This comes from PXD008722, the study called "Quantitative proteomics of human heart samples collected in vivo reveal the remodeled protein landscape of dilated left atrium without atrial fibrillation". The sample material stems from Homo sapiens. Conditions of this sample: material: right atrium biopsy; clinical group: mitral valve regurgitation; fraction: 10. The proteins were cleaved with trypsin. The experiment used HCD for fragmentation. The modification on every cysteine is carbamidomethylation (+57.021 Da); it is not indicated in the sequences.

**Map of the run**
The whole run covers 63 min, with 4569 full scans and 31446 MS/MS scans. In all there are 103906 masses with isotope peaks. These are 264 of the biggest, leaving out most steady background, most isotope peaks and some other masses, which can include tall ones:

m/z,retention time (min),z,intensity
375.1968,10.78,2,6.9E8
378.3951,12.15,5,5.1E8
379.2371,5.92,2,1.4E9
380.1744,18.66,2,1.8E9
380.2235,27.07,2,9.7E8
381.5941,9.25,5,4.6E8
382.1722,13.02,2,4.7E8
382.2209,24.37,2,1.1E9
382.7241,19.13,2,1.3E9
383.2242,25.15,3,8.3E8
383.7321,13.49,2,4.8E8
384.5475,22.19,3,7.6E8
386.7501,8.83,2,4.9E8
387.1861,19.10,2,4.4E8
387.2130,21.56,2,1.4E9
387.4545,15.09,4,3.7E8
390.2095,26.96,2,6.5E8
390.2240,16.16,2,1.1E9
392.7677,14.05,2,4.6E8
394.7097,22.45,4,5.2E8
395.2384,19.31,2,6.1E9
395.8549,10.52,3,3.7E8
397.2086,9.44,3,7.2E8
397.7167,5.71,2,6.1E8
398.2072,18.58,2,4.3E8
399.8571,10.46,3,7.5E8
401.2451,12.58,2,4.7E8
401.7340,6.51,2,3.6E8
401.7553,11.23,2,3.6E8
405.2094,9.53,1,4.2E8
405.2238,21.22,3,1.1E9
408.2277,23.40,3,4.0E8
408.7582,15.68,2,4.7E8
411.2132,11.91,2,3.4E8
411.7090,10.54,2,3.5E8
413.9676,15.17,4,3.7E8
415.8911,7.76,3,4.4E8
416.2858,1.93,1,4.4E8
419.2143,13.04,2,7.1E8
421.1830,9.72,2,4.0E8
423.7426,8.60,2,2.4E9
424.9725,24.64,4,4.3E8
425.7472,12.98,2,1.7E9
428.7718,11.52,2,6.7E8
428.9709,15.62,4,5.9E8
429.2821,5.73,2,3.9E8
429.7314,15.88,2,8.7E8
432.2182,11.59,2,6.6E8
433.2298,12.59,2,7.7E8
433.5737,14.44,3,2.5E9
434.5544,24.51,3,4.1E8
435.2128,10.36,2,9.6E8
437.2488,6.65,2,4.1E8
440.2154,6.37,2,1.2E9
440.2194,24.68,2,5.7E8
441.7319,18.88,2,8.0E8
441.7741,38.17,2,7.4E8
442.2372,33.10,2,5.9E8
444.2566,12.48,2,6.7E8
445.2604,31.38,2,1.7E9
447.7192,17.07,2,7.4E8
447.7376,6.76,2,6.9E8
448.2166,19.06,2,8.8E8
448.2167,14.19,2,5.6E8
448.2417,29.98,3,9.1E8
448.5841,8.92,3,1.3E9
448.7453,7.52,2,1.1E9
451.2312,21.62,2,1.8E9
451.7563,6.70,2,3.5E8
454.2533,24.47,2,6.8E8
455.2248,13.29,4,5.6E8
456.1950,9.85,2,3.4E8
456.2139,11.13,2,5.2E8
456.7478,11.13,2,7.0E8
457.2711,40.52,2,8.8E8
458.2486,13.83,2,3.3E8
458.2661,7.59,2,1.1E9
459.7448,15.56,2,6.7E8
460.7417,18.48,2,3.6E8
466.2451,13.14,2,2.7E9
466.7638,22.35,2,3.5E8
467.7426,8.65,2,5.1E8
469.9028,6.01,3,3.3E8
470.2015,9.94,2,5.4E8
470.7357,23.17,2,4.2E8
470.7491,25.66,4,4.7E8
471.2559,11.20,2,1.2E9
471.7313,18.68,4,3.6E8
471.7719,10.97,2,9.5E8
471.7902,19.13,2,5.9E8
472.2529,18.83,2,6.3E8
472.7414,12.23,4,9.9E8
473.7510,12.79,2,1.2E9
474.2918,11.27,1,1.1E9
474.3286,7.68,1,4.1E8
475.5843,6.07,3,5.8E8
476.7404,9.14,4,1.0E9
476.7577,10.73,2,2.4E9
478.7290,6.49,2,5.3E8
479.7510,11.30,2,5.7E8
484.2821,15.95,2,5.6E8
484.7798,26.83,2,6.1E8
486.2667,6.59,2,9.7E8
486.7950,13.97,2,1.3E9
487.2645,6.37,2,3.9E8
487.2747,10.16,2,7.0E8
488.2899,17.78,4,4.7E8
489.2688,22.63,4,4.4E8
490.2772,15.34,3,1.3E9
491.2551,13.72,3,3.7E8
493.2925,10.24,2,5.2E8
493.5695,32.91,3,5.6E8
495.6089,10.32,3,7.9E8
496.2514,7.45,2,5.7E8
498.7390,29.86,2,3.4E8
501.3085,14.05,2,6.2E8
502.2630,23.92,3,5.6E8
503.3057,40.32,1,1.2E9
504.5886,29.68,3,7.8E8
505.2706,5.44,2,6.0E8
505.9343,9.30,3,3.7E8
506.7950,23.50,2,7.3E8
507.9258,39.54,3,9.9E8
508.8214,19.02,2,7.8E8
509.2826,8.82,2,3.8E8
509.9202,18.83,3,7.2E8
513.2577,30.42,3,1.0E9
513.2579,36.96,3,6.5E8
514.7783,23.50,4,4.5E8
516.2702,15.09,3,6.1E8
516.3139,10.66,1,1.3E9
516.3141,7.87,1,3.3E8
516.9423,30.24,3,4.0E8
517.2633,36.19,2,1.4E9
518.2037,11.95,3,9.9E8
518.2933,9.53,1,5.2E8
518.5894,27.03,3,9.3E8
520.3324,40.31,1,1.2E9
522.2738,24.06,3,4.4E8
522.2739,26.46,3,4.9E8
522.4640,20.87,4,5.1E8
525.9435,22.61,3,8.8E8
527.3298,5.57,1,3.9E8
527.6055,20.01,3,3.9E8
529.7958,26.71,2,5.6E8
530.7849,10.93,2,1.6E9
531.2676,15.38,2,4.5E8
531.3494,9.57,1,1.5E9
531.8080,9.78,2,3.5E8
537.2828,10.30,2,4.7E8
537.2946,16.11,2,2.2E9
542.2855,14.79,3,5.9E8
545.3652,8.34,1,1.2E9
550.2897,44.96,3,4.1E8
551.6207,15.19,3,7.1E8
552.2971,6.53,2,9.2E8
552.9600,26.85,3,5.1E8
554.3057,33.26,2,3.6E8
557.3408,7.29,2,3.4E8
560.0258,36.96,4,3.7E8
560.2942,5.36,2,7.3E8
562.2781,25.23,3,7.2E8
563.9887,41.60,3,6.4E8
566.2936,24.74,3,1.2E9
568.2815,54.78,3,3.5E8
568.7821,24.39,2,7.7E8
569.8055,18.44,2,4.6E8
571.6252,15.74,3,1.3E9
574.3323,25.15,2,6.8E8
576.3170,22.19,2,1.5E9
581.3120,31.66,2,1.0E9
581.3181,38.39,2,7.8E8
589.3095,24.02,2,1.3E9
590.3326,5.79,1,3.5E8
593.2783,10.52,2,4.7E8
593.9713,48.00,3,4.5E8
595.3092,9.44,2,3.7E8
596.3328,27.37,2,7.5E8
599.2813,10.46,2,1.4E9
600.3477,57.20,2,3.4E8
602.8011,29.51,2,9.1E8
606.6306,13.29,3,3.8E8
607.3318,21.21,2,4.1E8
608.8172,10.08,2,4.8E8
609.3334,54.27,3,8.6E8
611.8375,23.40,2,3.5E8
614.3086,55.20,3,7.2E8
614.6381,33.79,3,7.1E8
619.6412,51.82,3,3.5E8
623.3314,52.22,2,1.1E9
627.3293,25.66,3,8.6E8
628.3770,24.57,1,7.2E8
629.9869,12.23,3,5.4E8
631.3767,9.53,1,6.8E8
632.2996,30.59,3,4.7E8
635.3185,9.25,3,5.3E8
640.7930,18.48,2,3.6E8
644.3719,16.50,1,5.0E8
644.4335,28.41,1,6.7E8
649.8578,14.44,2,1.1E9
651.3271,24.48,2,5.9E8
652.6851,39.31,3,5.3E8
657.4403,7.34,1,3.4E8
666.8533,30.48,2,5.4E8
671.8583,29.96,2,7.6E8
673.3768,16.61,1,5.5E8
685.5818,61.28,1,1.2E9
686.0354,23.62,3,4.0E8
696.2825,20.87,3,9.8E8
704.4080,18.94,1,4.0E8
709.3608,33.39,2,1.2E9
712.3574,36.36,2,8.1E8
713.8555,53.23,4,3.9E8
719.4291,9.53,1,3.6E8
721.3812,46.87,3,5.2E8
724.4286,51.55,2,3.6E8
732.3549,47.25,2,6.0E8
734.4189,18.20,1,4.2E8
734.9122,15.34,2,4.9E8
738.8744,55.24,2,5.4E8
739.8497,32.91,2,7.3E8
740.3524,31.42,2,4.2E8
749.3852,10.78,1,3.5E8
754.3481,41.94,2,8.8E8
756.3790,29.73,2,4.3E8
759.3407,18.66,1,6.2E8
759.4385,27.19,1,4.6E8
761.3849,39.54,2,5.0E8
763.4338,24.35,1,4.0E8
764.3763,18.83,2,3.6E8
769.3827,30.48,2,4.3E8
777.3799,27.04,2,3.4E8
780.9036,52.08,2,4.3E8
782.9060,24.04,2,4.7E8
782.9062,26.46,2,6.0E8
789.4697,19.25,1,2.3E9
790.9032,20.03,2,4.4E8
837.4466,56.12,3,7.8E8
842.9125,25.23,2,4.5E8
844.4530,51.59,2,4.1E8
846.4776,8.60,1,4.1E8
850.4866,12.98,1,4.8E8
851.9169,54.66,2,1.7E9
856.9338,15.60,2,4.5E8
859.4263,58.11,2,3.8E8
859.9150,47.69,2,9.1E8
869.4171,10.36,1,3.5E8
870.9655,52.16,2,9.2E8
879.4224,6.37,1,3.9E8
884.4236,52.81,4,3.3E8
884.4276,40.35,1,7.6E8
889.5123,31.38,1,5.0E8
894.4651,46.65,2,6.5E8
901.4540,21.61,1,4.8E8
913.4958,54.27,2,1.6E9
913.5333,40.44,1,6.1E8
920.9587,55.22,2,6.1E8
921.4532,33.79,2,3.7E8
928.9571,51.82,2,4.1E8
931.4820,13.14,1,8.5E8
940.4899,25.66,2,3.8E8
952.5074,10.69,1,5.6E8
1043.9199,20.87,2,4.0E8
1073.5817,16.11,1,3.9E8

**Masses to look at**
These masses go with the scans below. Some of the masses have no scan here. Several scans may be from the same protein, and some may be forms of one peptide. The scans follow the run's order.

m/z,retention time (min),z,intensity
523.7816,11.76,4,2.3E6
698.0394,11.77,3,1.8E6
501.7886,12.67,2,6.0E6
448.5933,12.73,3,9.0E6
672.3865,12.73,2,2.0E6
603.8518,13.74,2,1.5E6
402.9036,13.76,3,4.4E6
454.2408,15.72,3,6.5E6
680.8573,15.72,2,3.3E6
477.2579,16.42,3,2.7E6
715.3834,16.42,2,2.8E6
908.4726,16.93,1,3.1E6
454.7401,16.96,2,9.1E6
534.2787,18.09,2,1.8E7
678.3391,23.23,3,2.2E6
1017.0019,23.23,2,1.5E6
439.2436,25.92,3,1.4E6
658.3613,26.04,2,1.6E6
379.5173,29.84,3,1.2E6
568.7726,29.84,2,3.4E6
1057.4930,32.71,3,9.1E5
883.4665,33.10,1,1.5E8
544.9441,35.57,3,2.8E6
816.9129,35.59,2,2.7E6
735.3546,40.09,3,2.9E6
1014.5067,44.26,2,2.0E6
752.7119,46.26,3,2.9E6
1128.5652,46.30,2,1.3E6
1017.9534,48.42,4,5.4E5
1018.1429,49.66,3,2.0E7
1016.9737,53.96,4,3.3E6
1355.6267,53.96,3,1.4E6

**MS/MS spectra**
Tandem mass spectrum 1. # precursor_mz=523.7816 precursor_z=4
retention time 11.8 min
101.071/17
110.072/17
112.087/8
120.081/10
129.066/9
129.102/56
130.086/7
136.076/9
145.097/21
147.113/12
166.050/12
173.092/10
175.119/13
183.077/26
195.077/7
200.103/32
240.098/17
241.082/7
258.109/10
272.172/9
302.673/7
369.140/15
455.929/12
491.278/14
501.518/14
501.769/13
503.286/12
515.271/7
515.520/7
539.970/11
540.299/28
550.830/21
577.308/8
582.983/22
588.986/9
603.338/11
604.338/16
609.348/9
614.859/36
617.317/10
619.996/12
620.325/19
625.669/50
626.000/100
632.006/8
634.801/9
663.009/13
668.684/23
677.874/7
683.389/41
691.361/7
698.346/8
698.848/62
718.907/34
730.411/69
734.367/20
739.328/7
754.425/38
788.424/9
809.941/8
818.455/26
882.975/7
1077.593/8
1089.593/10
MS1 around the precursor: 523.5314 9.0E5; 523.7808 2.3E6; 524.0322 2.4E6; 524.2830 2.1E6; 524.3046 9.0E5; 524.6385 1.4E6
Likeliest peptide: AQQEQAAHQASLRKEQLR
Match confidence: very high
Source protein: Transforming acidic coiled-coil-containing protein 2 (TACC2, O95359)
Annotation:
y11++: 683.389
y13++: 754.425
y10++: 614.859
y12++: 718.907
b2: 200.103
y14++: 818.455
b2-NH3: 183.077
y9++: 550.830
imm Q: 101.071
imm H: 110.072
y1: 175.119
y11+++: 455.929
y13+++: 503.286
y15+++: 588.986
y14-NH3++: 809.941
imm R-NH3: 112.087
y15++: 882.975

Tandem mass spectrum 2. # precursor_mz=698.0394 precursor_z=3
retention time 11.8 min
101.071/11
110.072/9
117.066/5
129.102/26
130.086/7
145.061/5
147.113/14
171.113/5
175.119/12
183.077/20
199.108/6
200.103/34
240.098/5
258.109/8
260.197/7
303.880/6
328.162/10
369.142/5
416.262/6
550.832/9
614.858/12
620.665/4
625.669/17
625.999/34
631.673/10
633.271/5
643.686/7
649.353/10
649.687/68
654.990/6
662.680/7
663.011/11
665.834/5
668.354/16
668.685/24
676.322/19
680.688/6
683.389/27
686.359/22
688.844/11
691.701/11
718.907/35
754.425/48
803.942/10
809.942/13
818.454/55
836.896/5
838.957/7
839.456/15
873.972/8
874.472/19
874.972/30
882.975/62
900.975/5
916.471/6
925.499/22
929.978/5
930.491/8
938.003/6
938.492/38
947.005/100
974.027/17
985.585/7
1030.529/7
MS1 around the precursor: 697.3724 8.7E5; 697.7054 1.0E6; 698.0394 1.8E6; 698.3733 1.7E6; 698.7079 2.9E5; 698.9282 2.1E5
Same neutral mass as scan 1, at another charge and at about the same time. Recurring here: that scan's y1, y9++, y10++, y11++, y12++, y13++, y14++ and y15++.
Likeliest peptide: AQQEQAAHQASLRKEQLR
Match confidence: very high
Source protein: Transforming acidic coiled-coil-containing protein 2 (TACC2, O95359)
Annotation:
y16++: 947.005
y15++: 882.975
y14++: 818.454
y13++: 754.425
y16-NH3++: 938.492
y12++: 718.907
b2: 200.103
y11++: 683.389
b2-NH3: 183.077
y14-NH3++: 809.942
y1: 175.119
y10++: 614.858
imm Q: 101.071
b3: 328.162
y16+++: 631.673
imm H: 110.072
y9++: 550.832
y15-H2O++: 873.972
internal QE: 258.109
y16-H2O++: 938.003
y3: 416.262
internal QE-H2O: 240.098

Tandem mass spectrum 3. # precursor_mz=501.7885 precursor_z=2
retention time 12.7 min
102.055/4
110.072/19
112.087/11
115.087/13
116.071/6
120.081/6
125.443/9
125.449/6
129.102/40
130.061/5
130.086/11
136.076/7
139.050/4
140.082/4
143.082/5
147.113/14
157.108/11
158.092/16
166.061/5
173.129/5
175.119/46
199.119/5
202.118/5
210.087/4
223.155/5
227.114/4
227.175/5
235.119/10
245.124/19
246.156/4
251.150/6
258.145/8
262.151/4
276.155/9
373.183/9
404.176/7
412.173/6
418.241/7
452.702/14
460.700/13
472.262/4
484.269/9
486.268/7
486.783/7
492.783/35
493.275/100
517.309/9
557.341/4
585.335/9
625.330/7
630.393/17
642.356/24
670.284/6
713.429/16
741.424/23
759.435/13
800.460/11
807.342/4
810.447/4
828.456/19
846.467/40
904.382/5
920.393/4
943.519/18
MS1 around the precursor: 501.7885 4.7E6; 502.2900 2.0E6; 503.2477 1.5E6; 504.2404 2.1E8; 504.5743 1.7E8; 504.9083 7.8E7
Likeliest peptide: RSLELQTR
Match confidence: low
Source protein: FYVE, RhoGEF and PH domain-containing protein 3 (FGD3, Q5JSP0), if the peptide is right
Annotation:
prec-NH3++: 493.275
y1: 175.119
y7: 846.467
prec-H2O++: 492.783
y6-H2O: 741.424
b7: 828.456
y1-NH3: 158.092
y6: 759.435
imm R-NH3: 112.087
a7: 800.460
y1-H2O: 157.108
y4: 517.309
b4: 486.268
b7-H2O: 810.447
b2-NH3: 227.114
imm E: 102.055

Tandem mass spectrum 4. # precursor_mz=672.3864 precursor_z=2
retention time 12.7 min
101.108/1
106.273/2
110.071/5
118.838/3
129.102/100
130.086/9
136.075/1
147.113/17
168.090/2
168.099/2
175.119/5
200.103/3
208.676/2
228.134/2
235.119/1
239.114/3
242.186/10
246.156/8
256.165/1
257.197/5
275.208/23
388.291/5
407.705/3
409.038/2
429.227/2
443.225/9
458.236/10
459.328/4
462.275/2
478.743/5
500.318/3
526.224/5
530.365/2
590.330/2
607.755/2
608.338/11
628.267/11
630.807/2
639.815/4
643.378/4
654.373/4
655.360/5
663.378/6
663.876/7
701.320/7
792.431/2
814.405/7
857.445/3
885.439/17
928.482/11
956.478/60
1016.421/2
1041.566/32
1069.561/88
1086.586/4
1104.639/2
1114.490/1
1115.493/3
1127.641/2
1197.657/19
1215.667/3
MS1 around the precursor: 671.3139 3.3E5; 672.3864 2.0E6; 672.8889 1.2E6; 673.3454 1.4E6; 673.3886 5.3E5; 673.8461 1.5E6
Likeliest peptide: AQSREQ[Deamidated]LAALKK
Match confidence: high
Source protein: ATPase inhibitor, mitochondrial (ATP5IF1, Q9UII2)
Annotation:
y1-H2O: 129.102
b10: 1069.561
b9: 956.478
a10: 1041.566
y2: 275.208
b11: 1197.657
y1: 147.113
b8: 885.439
a9: 928.482
internal LK: 242.186
b8++: 443.225
y1-NH3: 130.086
prec-NH3++: 663.876
b7: 814.405
b6: 701.320
prec-H2O++: 663.378
y3: 388.291
y2-H2O: 257.197
b9++: 478.743
y4: 459.328
b7++: 407.705
b2: 200.103
a8: 857.445
y10-NH3: 1127.641
b11-H2O++: 590.330
y5: 530.365
imm K: 101.108
internal LAA: 256.165

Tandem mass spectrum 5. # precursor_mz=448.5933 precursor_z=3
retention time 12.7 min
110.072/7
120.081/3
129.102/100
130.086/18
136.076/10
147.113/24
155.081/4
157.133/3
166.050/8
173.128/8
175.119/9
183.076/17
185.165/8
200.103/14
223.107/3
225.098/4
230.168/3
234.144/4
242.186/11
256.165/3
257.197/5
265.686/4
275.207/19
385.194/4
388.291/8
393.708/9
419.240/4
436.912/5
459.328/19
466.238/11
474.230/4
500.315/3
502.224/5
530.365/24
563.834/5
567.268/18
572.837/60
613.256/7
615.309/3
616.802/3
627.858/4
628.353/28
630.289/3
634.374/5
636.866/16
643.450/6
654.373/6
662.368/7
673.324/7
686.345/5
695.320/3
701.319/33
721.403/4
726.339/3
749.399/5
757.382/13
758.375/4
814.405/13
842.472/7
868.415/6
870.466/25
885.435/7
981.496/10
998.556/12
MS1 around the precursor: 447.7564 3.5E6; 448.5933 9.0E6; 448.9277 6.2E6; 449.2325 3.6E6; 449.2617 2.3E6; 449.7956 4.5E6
Same neutral mass as scan 4, in a different charge state and at about the same time. Recurring here: that scan's b6, b7, b8, y1, y2, y3, y4 and y5.
Likeliest peptide: AQSREQ[Deamidated]LAALKK
Match confidence: high
Source protein: ATPase inhibitor, mitochondrial (ATP5IF1, Q9UII2)
Annotation:
y1-H2O: 129.102
y10++: 572.837
b6: 701.319
y11-NH3++: 628.353
y1: 147.113
y5: 530.365
y2: 275.207
y4: 459.328
y1-NH3: 130.086
b2-NH3: 183.076
y11++: 636.866
b2: 200.103
b7: 814.405
internal LK: 242.186
y3: 388.291
a6: 673.324
b8: 885.435
b8-NH3: 868.415
y6: 643.450
internal SREQ[Deamidated]: 502.224
y10-H2O++: 563.834
y2-H2O: 257.197
y11-H2O++: 627.858
y5++: 265.686
internal LAA: 256.165
y4++: 230.168

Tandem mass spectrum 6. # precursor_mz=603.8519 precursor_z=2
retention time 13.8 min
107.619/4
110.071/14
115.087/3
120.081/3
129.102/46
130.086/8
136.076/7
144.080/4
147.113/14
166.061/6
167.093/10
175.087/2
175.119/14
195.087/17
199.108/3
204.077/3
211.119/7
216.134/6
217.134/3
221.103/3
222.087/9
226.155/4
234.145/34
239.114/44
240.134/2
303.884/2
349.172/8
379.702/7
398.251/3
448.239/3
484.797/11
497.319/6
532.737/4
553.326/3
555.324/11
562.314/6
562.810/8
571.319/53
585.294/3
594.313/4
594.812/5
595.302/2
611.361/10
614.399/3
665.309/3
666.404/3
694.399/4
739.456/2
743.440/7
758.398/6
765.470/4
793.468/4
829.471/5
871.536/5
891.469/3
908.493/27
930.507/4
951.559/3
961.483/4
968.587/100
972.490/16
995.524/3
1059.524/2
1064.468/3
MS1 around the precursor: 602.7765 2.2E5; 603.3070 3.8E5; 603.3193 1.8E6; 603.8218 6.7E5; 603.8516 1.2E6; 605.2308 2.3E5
Likeliest peptide: THPKEVNILR
Match confidence: very high
Source protein: Neural cell adhesion molecule L1-like protein (CHL1, O00533)
Annotation:
y8: 968.587
b2: 239.114
imm H: 110.071
y1: 175.119
y8++: 484.797
a2: 211.119
y6: 743.440
y4-H2O: 497.319
y7: 871.536
y5: 614.399
y9++: 553.326
y8-NH3: 951.559
b2-H2O: 221.103

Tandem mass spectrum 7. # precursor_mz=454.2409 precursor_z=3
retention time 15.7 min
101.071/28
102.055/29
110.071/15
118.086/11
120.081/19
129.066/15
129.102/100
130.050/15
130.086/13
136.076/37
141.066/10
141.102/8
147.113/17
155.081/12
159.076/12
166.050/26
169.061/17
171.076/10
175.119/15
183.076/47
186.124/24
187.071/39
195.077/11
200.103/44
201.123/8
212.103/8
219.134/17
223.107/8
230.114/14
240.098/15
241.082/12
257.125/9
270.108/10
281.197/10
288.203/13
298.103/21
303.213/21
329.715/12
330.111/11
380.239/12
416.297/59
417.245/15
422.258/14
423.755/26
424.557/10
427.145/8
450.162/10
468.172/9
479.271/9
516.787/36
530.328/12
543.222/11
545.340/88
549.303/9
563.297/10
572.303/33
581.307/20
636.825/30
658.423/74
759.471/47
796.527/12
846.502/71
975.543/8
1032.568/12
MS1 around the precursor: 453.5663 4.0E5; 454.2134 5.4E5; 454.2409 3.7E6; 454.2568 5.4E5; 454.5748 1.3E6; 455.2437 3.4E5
Likeliest peptide: AQEGESTLEIRK
Match confidence: very high
Source protein: Transforming acidic coiled-coil-containing protein 2 (TACC2, O95359)
Annotation:
y1-H2O: 129.102
y4: 545.340
y5: 658.423
y7: 846.502
y3: 416.297
b2-NH3: 183.076
y6: 759.471
b2: 200.103
internal EG: 187.071
y9++: 516.787
y10-H2O++: 572.303
y11-NH3++: 636.825
imm E: 102.055
imm Q: 101.071
y7++: 423.755
y2: 303.213
y10++: 581.307
y1: 147.113
internal EG-H2O: 169.061
y1-NH3: 130.086
y9: 1032.568
internal EG-CO: 159.076
y6++: 380.239
y5++: 329.715
y8-H2O++: 479.271
y8: 975.543

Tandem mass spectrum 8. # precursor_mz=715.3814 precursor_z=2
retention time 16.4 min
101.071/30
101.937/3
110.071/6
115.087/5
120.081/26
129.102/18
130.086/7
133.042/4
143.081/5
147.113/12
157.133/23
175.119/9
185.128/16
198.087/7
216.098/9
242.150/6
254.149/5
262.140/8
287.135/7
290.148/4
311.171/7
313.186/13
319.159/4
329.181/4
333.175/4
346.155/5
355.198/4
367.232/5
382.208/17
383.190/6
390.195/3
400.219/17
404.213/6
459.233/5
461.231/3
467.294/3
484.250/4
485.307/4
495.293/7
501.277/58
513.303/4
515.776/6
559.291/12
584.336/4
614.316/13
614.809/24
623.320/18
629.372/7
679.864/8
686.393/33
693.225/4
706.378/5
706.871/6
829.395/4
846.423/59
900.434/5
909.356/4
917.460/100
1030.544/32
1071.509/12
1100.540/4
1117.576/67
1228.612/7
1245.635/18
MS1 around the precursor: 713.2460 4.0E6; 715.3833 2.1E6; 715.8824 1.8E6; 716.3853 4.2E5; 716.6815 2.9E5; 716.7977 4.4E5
Likeliest peptide: ALQSLACGKPTQR
Match confidence: very high
Source protein: Cullin-3 (CUL3, Q13618)
Annotation:
y8: 917.460
y10: 1117.576
y7: 846.423
y4: 501.277
y6: 686.393
y9: 1030.544
imm Q: 101.071
y11-NH3++: 614.809
a2: 157.133
y11: 1245.635
y11++: 623.320
b4-H2O: 382.208
b4: 400.219
b2: 185.128
y11-H2O++: 614.316
b3: 313.186
y10++: 559.291
internal QS: 216.098
y1: 175.119
y12++: 679.864
internal QS-H2O: 198.087
internal LQS-H2O: 311.171
y5: 629.372
b5-H2O: 495.293
y11-NH3: 1228.612
y9++: 515.776
b4-NH3: 383.190
prec-NH3++: 706.871
internal LQ: 242.150
y8++: 459.233
internal CGK: 346.155
y8-NH3: 900.434
prec-H2O++: 706.378
b5: 513.303
a5: 485.307
y4-NH3: 484.250
y7-NH3: 829.395
internal LQS: 329.181
b6: 584.336
imm C(cam): 133.042
y10-NH3: 1100.540

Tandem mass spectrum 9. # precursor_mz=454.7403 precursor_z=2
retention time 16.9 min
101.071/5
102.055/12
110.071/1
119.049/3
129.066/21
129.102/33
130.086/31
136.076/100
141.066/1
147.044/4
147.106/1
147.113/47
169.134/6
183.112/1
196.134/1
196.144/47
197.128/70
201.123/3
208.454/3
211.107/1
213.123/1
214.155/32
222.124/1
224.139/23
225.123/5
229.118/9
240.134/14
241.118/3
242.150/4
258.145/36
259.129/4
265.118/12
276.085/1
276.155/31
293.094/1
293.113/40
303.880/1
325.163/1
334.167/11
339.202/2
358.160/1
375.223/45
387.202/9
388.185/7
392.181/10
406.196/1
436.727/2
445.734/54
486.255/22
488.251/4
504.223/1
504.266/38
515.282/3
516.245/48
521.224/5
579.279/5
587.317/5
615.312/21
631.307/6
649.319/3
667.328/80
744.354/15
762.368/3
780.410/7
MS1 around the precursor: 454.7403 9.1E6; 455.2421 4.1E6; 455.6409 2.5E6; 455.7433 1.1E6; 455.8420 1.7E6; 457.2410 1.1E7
Likeliest peptide: QIYEVEK
Match confidence: very high
Source protein: Large ribosomal subunit protein uL1m (MRPL1, Q9BYD6)
Annotation:
imm Y: 136.076
y5: 667.328
prec-H2O++: 445.734
b4-H2O: 516.245
y1: 147.113
y3: 375.223
internal YE: 293.113
y4: 504.266
y2-H2O: 258.145
y1-H2O: 129.102
a2: 214.155
y2: 276.155
y1-NH3: 130.086
b2-H2O: 224.139
y4-H2O: 486.255
b5-H2O: 615.312
b6-H2O: 744.354
internal YE-CO: 265.118
imm E: 102.055
y5++: 334.167
internal YEV: 392.181
internal EV: 229.118
b3-H2O: 387.202
b3-NH3: 388.185
y6: 780.410
b2-NH3: 225.123
a1: 101.071
internal YEVE: 521.224
b2: 242.150
y2-NH3: 259.129
internal EV-CO: 201.123
y5-H2O: 649.319
b6: 762.368
internal EV-H2O: 211.107
y5-H2O++: 325.163
internal EVE: 358.160
internal IYE: 406.196

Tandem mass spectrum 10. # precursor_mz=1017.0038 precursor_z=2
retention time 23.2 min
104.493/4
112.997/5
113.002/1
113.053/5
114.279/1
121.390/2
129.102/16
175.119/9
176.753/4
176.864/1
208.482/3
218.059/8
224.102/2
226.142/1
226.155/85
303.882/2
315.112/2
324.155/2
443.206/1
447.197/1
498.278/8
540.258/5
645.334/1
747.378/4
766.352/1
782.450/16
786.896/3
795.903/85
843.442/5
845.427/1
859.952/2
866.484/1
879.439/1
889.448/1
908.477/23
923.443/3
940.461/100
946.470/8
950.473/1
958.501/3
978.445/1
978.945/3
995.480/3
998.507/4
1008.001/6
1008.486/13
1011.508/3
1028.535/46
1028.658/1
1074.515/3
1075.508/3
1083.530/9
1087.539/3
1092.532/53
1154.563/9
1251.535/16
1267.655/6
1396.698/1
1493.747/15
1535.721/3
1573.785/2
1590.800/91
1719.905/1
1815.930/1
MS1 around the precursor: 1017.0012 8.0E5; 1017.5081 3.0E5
Likeliest peptide: GCPKPPEIAHGYVEHSVR
Match confidence: very high
Source protein: Haptoglobin (HP, P00738)
Annotation:
y14: 1590.800
y14++: 795.903
internal PK: 226.155
y16++: 908.477
y13: 1493.747
prec-NH3++: 1008.486
y9: 1083.530
y1: 175.119
y10: 1154.563
y8: 946.470
y4: 498.278
b2: 218.059
prec-H2O++: 1008.001
y11: 1267.655
b5: 540.258
y13++: 747.378
y14-H2O++: 786.896
b10: 1087.539
b14: 1535.721
y15++: 859.952
b3: 315.112
internal PPE: 324.155
y14-NH3: 1573.785
b7: 766.352
b9: 950.473
b8: 879.439
y7: 889.448
internal PPEIAH: 645.334
b4: 443.206
y12: 1396.698

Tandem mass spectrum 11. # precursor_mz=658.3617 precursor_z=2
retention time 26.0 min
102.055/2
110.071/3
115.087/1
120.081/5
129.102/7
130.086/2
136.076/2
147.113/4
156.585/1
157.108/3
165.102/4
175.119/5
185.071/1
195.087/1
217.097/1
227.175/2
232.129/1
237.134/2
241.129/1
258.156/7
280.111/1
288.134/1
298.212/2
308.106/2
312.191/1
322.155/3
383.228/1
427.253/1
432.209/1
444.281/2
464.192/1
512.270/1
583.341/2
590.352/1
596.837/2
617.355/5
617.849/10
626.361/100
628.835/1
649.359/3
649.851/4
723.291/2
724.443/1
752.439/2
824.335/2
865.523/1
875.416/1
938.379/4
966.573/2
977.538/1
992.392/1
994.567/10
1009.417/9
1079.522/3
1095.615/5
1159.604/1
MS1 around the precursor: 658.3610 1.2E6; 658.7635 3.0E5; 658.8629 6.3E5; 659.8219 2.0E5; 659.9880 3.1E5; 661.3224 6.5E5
Likeliest peptide: RPGVTAGILEM[Oxidation]R
Match confidence: high
Source protein: Transforming acidic coiled-coil-containing protein 2 (TACC2, O95359)
Annotation:
prec-CH4SO++: 626.361
b10: 994.567
y2-CH4SO: 258.156
y1: 175.119
y11-CH4SO: 1095.615
prec-NH3++: 649.851
y1-H2O: 157.108
y2: 322.155
prec-H2O++: 649.359
a10: 966.573
b2-NH3: 237.134
b8: 752.439
imm E: 102.055
b9: 865.523
a8: 724.443
y11: 1159.604
b10-NH3: 977.538

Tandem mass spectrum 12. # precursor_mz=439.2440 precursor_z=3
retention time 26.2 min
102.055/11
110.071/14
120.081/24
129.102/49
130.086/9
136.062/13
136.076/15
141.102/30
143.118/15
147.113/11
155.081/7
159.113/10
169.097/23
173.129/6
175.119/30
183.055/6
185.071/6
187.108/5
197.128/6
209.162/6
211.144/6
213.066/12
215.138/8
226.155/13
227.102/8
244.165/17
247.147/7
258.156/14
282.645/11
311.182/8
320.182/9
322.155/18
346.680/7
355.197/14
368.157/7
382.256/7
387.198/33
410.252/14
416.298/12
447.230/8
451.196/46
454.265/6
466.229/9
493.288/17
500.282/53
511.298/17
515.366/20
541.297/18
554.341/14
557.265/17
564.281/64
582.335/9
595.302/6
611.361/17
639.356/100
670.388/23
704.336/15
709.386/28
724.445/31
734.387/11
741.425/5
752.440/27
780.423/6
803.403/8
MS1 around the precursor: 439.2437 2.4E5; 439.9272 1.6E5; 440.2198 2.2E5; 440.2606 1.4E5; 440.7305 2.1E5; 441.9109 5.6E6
Same neutral mass as scan 11, in a different charge state and at about the same time. Recurring here: scan 11's b8, y1 and y2.
Likeliest peptide: RPGVTAGILEM[Oxidation]R
Match confidence: very high
Source protein: Transforming acidic coiled-coil-containing protein 2 (TACC2, O95359)
Annotation:
b7: 639.356
y4: 564.281
y4-CH4SO: 500.282
y3: 451.196
y3-CH4SO: 387.198
a8: 724.445
y1: 175.119
b8: 752.440
y6-CH4SO: 670.388
y2: 322.155
b5: 511.298
b5-H2O: 493.288
a7: 611.361
internal PGVT: 355.197
y2-CH4SO: 258.156
b4: 410.252
a6: 554.341
y4++: 282.645
y6: 734.387
imm E: 102.055
b6: 582.335
b7++: 320.182
b3: 311.182
b5-H2O++: 247.147
a4: 382.256
y7-CH4SO: 741.425

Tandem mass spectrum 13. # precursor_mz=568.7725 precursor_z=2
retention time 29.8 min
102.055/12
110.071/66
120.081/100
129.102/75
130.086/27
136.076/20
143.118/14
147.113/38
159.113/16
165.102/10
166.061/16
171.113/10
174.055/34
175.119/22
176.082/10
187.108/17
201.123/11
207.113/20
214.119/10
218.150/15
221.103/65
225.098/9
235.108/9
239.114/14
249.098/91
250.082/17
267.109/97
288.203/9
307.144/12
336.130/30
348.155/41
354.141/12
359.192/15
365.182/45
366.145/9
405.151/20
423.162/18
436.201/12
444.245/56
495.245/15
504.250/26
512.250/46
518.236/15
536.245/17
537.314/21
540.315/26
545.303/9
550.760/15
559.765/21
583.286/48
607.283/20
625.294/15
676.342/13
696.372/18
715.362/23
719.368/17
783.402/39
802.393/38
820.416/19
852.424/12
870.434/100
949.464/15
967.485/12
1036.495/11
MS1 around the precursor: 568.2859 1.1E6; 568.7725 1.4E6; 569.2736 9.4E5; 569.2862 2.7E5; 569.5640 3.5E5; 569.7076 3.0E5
Likeliest peptide: EHSSLAFW[Dioxidation]K
Match confidence: high
Source protein: Beta-2-glycoprotein 1 (APOH, P02749)
Annotation:
imm F: 120.081
y7: 870.434
b2: 267.109
b2-H2O: 249.098
y1-H2O: 129.102
imm H: 110.071
y4: 583.286
y3: 512.250
y2: 365.182
y2-NH3: 348.155
y6: 783.402
y1: 147.113
b3-H2O: 336.130
y1-NH3: 130.086
y8++: 504.250
prec-H2O++: 559.765
b6-H2O: 607.283
y5: 696.372
b4-H2O: 423.162
b5-H2O: 536.245
internal SSLA: 359.192
y8-H2O++: 495.245
b6: 625.294
a2: 239.114
a1: 102.055
b3: 354.141
y7-H2O: 852.424
internal SL: 201.123
internal HS: 225.098
internal FW[Dioxidation]: 366.145

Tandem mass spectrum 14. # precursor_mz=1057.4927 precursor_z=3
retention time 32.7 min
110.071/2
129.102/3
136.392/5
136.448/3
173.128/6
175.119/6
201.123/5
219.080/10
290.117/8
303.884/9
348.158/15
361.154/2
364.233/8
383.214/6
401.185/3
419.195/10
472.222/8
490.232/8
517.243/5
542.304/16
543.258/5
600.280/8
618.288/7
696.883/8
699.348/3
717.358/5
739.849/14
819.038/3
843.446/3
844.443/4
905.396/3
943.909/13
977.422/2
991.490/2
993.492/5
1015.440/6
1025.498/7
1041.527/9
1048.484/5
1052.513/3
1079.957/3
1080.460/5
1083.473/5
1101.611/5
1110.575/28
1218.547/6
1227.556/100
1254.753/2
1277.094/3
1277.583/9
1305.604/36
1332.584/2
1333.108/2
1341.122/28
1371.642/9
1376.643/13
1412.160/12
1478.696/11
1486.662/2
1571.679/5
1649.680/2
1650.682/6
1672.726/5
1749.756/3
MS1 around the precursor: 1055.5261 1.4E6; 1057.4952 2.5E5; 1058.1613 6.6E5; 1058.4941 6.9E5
Likeliest peptide: SIM[Oxidation]AAAGVPVVEGYHGEDQSDQCLKEHAR
Match confidence: very high
Source protein: Methylcrotonoyl-CoA carboxylase subunit alpha, mitochondrial (MCCC1, Q96RQ3)
Annotation:
y21++: 1227.556
y23++: 1305.604
y24++: 1341.122
b3: 348.158
y25++: 1376.643
y26++: 1412.160
internal M[Oxidation]A: 219.080
b4: 419.195
y11: 1371.642
y8: 1041.527
b5-H2O: 472.222
b7-H2O: 600.280
internal M[Oxidation]AA: 290.117
b5: 490.232
b7: 618.288
y1: 175.119
y3: 383.214
a2: 173.128
y17++: 1015.440
y21-H2O++: 1218.547
b6-H2O: 543.258
b8: 717.358
b2: 201.123
y14: 1672.726
y18++ isotope: 1080.460
b4-H2O: 401.185
y22++: 1277.094
b8-H2O: 699.348
y18++: 1079.957
y15++: 905.396
internal M[Oxidation]AAA: 361.154
y12: 1486.662
imm H: 110.071

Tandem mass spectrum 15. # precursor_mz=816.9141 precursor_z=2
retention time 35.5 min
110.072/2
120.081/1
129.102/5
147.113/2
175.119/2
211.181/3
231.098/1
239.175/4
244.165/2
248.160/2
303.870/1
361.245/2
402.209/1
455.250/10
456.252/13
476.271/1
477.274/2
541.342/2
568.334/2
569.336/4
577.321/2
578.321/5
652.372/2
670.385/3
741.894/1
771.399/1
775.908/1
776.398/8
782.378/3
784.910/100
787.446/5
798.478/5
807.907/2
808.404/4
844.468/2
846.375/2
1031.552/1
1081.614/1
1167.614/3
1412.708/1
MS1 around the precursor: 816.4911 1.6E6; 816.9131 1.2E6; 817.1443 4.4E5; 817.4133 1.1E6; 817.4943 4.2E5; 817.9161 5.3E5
Likeliest peptide: RFQLLEGPPESM[Oxidation]GR
Match confidence: high
Source protein: Rab GDP dissociation inhibitor alpha (GDI1, P31150)
Annotation:
prec-CH4SO++: 784.910
b6: 787.446
prec-NH3++: 808.404
b10: 1167.614
y8-CH4SO: 782.378
y8: 846.375
y1: 175.119
prec-H2O++: 807.907
b7: 844.468
imm F: 120.081
y4-CH4SO: 402.209
y13-CH4SO: 1412.708

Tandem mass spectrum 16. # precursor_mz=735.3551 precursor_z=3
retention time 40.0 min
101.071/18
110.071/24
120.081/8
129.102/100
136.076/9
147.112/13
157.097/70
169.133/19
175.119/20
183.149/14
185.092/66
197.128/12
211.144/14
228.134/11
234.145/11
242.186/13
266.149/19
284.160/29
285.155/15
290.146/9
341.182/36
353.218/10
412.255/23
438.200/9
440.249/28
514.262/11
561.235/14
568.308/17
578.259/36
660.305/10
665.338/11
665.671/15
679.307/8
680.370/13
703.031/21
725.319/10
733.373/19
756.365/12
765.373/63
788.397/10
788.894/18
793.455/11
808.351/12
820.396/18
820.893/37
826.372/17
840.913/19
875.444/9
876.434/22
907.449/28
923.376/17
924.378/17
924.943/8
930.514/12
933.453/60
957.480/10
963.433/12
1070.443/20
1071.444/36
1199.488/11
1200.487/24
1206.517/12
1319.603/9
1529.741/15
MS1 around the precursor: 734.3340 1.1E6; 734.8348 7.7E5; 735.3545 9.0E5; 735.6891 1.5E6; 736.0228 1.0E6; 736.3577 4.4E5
Likeliest peptide: SPVGVQPILNEH[Oxidation]TFCAGM[Oxidation]SK
Match confidence: moderate
Source protein: Haptoglobin (HP, P00738), if the peptide is right
Annotation:
y1-H2O: 129.102
a2: 157.097
b2: 185.092
b4: 341.182
b3: 284.160
b5: 440.249
imm H: 110.071
a5: 412.255
y9: 1070.443
b3-H2O: 266.149
imm Q: 101.071
b6: 568.308
internal GVQ: 285.155
y1: 147.112
y10: 1199.488
y2: 234.145
internal PVGV: 353.218
y4: 438.200
imm F: 120.081

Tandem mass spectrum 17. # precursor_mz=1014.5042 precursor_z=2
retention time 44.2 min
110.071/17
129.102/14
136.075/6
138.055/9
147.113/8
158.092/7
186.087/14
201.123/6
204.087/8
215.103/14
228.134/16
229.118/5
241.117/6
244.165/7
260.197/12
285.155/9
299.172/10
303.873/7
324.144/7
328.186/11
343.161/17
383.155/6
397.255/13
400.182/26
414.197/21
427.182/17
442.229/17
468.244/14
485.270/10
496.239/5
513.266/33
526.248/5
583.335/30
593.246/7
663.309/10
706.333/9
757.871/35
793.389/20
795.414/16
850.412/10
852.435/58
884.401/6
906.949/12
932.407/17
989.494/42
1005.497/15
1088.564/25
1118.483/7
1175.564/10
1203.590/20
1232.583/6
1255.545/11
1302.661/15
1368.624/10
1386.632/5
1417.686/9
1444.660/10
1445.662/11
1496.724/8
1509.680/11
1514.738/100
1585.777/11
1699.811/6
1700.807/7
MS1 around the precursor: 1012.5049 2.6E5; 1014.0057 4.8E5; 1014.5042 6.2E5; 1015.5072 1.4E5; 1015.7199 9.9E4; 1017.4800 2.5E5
Likeliest peptide: no reliable match

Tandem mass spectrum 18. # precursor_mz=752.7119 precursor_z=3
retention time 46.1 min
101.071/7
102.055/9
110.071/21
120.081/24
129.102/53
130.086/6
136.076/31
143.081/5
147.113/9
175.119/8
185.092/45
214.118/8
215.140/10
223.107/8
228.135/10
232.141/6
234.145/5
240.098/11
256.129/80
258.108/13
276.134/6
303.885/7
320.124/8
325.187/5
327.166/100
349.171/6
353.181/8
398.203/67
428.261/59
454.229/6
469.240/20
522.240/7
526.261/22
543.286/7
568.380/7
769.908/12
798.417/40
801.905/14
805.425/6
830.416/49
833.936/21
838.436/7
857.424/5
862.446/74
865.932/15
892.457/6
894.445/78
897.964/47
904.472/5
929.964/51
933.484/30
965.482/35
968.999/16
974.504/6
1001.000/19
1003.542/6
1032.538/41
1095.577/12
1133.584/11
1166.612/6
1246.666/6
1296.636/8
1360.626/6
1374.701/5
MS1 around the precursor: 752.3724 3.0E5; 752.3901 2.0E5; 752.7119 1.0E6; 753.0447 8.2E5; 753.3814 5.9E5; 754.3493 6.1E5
Likeliest peptide: [Acetyl]-AAAAAAGAGPEM[Oxidation]VRGQVFDVGPR
Match confidence: very high
Source protein: Mitogen-activated protein kinase 1 (MAPK1, P28482)
Annotation:
b4: 327.166
b3: 256.129
y17++: 894.445
y17-CH4SO++: 862.446
b5: 398.203
y4: 428.261
y18++: 929.964
y15++: 830.416
y18-CH4SO++: 897.964
b2: 185.092
y15-CH4SO++: 798.417
y19++: 965.482
y19-CH4SO++: 933.484
imm F: 120.081
b7: 526.261
y16-CH4SO++: 833.936
b6: 469.240
y20++: 1001.000
y20-CH4SO++: 968.999
y16++: 865.932
y14++: 801.905
y14-CH4SO++: 769.908
a3: 228.135
imm E: 102.055
y1: 175.119
internal AAA: 214.118
y5: 543.286
imm Q: 101.071
y9: 974.504
internal AA: 143.081
b18++: 857.424

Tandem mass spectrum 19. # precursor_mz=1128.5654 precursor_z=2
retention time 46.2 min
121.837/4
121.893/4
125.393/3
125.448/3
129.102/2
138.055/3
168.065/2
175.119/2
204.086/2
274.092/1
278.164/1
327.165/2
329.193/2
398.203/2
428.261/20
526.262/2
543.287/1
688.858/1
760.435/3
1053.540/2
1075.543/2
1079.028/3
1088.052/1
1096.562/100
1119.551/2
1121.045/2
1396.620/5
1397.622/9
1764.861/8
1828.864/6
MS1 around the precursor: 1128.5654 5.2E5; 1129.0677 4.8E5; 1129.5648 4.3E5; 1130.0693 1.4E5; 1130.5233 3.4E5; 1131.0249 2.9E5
The same neutral mass as scan 18, at another charge and at about the same time. Recurring here: scan 18's b4, b5, b7, y1, y4 and y5.
Likeliest peptide: [Acetyl]-AAAAAAGAGPEM[Oxidation]VRGQVFDVGPR
Match confidence: high
Source protein: Mitogen-activated protein kinase 1 (MAPK1, P28482)
Annotation:
prec-CH4SO++: 1096.562
y4: 428.261
b19-CH4SO: 1764.861
b19: 1828.864
b5: 398.203
b7: 526.262
prec-H2O++: 1119.551
b4: 327.165
y1: 175.119
y3: 329.193
y12++: 688.858
y5: 543.287

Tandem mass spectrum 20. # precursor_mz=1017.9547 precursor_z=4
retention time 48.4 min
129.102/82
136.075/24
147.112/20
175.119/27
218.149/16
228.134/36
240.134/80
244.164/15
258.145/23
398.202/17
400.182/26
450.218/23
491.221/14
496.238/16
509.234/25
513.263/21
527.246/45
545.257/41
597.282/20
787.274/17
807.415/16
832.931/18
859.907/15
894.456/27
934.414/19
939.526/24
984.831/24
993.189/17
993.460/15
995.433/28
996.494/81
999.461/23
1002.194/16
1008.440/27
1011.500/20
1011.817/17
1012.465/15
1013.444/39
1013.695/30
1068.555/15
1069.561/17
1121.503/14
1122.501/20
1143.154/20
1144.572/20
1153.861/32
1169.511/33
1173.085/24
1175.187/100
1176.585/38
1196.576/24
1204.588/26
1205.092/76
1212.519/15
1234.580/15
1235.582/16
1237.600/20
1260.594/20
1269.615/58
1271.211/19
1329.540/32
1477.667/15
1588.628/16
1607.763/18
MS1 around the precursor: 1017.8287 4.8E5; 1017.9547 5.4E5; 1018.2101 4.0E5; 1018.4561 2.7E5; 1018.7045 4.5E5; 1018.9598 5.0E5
Likeliest peptide: EKGTEPPFSGIYLNNKEAGM[Oxidation]YHCVCCDSPLFSSEK selected as M+1
Match confidence: moderate
Source protein: Methionine-R-sulfoxide reductase B2, mitochondrial (MSRB2, Q9Y3D2), if the peptide is right
Annotation:
y30+++: 1175.187
y1-H2O: 129.102
b2-H2O: 240.134
b5-H2O: 527.246
b5: 545.257
y25+++: 1013.444
y10: 1169.511
y11: 1329.540
y8: 894.456
imm Y: 136.075
y4: 450.218
b2: 258.145
y1: 147.112
y5: 597.282
b4-H2O: 398.202
y9-H2O++: 496.238
y13: 1588.628
y7: 807.415
b10-H2O: 1012.465

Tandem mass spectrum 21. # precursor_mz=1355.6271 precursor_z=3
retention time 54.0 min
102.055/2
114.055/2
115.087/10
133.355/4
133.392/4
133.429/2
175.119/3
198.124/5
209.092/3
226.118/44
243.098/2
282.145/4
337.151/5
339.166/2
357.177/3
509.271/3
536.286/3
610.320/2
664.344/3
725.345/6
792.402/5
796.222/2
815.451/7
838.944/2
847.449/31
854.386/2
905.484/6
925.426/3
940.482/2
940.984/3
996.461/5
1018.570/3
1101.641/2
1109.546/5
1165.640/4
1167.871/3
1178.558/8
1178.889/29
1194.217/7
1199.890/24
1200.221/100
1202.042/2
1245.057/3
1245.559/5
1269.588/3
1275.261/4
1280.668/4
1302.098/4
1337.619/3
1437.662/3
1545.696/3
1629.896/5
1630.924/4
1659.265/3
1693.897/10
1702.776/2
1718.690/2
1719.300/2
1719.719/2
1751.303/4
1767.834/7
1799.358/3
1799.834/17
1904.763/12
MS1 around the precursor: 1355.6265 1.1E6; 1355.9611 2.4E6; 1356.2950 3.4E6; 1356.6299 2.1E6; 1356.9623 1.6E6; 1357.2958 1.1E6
Likeliest peptide: [Acetyl]-AEPQPPSGGLTDEAALSCCSDADPSTKDFLLQQTM[Oxidation]LR
Match confidence: high
Source protein: Lactoylglutathione lyase (GLO1, Q04760)
Annotation:
y14++: 847.449
y14: 1693.897
y14-CH4SO++: 815.451
y7: 905.484
y21++ isotope: 1245.559
y14-CH4SO: 1629.896
y6: 792.402
y9: 1165.640
y10: 1280.668
y1: 175.119
y21++: 1245.057
y16++ isotope: 940.984
y5: 664.344
y8: 1018.570
y4: 536.286
b2: 243.098
imm E: 102.055
y16++: 940.482
y9-CH4SO: 1101.641
y14-NH3++: 838.944
b1: 114.055

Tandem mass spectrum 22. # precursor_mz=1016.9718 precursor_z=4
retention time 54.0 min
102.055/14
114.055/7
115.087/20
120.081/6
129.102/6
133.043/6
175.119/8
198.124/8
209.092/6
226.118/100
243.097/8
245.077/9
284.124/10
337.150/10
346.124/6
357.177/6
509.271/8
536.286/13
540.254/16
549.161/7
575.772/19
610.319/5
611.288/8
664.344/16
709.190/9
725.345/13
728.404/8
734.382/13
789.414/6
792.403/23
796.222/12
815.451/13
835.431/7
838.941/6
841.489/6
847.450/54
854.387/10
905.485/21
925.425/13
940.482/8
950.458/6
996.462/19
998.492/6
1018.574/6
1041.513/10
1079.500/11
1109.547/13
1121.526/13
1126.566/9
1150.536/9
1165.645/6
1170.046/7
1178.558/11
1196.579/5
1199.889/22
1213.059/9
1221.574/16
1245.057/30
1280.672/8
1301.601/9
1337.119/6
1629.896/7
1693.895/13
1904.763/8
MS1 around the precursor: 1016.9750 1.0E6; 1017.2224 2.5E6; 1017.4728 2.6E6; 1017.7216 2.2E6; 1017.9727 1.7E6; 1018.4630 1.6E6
The same neutral mass as scan 21, at another charge and at about the same time. The peaks in common include that scan's y7, y8, y9, y10, y14, y14++, y16++ and y21++.
Likeliest peptide: [Acetyl]-AEPQPPSGGLTDEAALSCCSDADPSTKDFLLQQTM[Oxidation]LR
Match confidence: very high
Source protein: Lactoylglutathione lyase (GLO1, Q04760)
Annotation:
y14++: 847.450
y21++: 1245.057
y6: 792.403
y33+++: 1199.889
y7: 905.485
y5: 664.344
imm E: 102.055
y19++: 1121.526
y4: 536.286
y14: 1693.895
y14-CH4SO++: 815.451
y18++: 1041.513
internal ADP: 284.124
y21-CH4SO++: 1213.059
y22++: 1301.601
y6-CH4SO: 728.404
y10: 1280.672
b2: 243.097
y16++: 940.482
internal PPSGGL: 509.271
y1: 175.119
b1: 114.055
y14-CH4SO: 1629.896
y8: 1018.574
y7-CH4SO: 841.489
y9: 1165.645
y14-NH3++: 838.941
y23++: 1337.119
internal TDE: 346.124
imm F: 120.081
imm C(cam): 133.043

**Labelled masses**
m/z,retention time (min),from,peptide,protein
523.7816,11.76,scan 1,AQQEQAAHQASLRKEQLR,TACC2
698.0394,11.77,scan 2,AQQEQAAHQASLRKEQLR,TACC2
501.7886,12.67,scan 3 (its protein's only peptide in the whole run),RSLELQTR (uncertain),"FGD3, if the peptide is right (rests on one peptide)"
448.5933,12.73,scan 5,AQSREQ[Deamidated]LAALKK,ATP5IF1
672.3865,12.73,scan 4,AQSREQ[Deamidated]LAALKK,ATP5IF1
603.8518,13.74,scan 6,THPKEVNILR,CHL1
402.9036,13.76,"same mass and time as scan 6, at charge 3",THPKEVNILR,CHL1
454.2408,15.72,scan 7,AQEGESTLEIRK,TACC2
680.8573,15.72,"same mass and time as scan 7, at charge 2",AQEGESTLEIRK,TACC2
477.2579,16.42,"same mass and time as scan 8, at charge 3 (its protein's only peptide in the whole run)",ALQSLACGKPTQR,CUL3 (rests on one peptide)
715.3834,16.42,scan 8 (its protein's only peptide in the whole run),ALQSLACGKPTQR,CUL3 (rests on one peptide)
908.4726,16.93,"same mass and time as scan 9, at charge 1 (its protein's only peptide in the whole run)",QIYEVEK,MRPL1 (rests on one peptide)
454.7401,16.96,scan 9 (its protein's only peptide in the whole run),QIYEVEK,MRPL1 (rests on one peptide)
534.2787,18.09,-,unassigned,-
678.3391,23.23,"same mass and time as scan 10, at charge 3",GCPKPPEIAHGYVEHSVR,HP
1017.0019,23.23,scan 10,GCPKPPEIAHGYVEHSVR,HP
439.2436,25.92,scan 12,RPGVTAGILEM[Oxidation]R,TACC2
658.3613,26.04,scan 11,RPGVTAGILEM[Oxidation]R,TACC2
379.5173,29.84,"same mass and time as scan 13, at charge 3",EHSSLAFW[Dioxidation]K,APOH
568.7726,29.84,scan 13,EHSSLAFW[Dioxidation]K,APOH
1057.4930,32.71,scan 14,SIM[Oxidation]AAAGVPVVEGYHGEDQSDQCLKEHAR,MCCC1
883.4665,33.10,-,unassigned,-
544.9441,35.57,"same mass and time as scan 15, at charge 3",RFQLLEGPPESM[Oxidation]GR,GDI1
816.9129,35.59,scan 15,RFQLLEGPPESM[Oxidation]GR,GDI1
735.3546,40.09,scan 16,SPVGVQPILNEH[Oxidation]TFCAGM[Oxidation]SK (uncertain),"HP, if the peptide is right"
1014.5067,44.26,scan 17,unassigned,-
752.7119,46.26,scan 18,[Acetyl]-AAAAAAGAGPEM[Oxidation]VRGQVFDVGPR,MAPK1
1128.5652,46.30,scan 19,[Acetyl]-AAAAAAGAGPEM[Oxidation]VRGQVFDVGPR,MAPK1
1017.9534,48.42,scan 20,EKGTEPPFSGIYLNNKEAGM[Oxidation]YHCVCCDSPLFSSEK selected as M+1 (uncertain),"MSRB2, if the peptide is right"
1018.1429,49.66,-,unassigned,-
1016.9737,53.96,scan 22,[Acetyl]-AEPQPPSGGLTDEAALSCCSDADPSTKDFLLQQTM[Oxidation]LR,GLO1
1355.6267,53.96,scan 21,[Acetyl]-AEPQPPSGGLTDEAALSCCSDADPSTKDFLLQQTM[Oxidation]LR,GLO1

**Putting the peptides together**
- Scans 1, 2, 7, 11 and 12: 3 peptides of Transforming acidic coiled-coil-containing protein 2 (TACC2, O95359). These scans cover residues 735-746, 1661-1672 and 2899-2916 of its 2948 residues.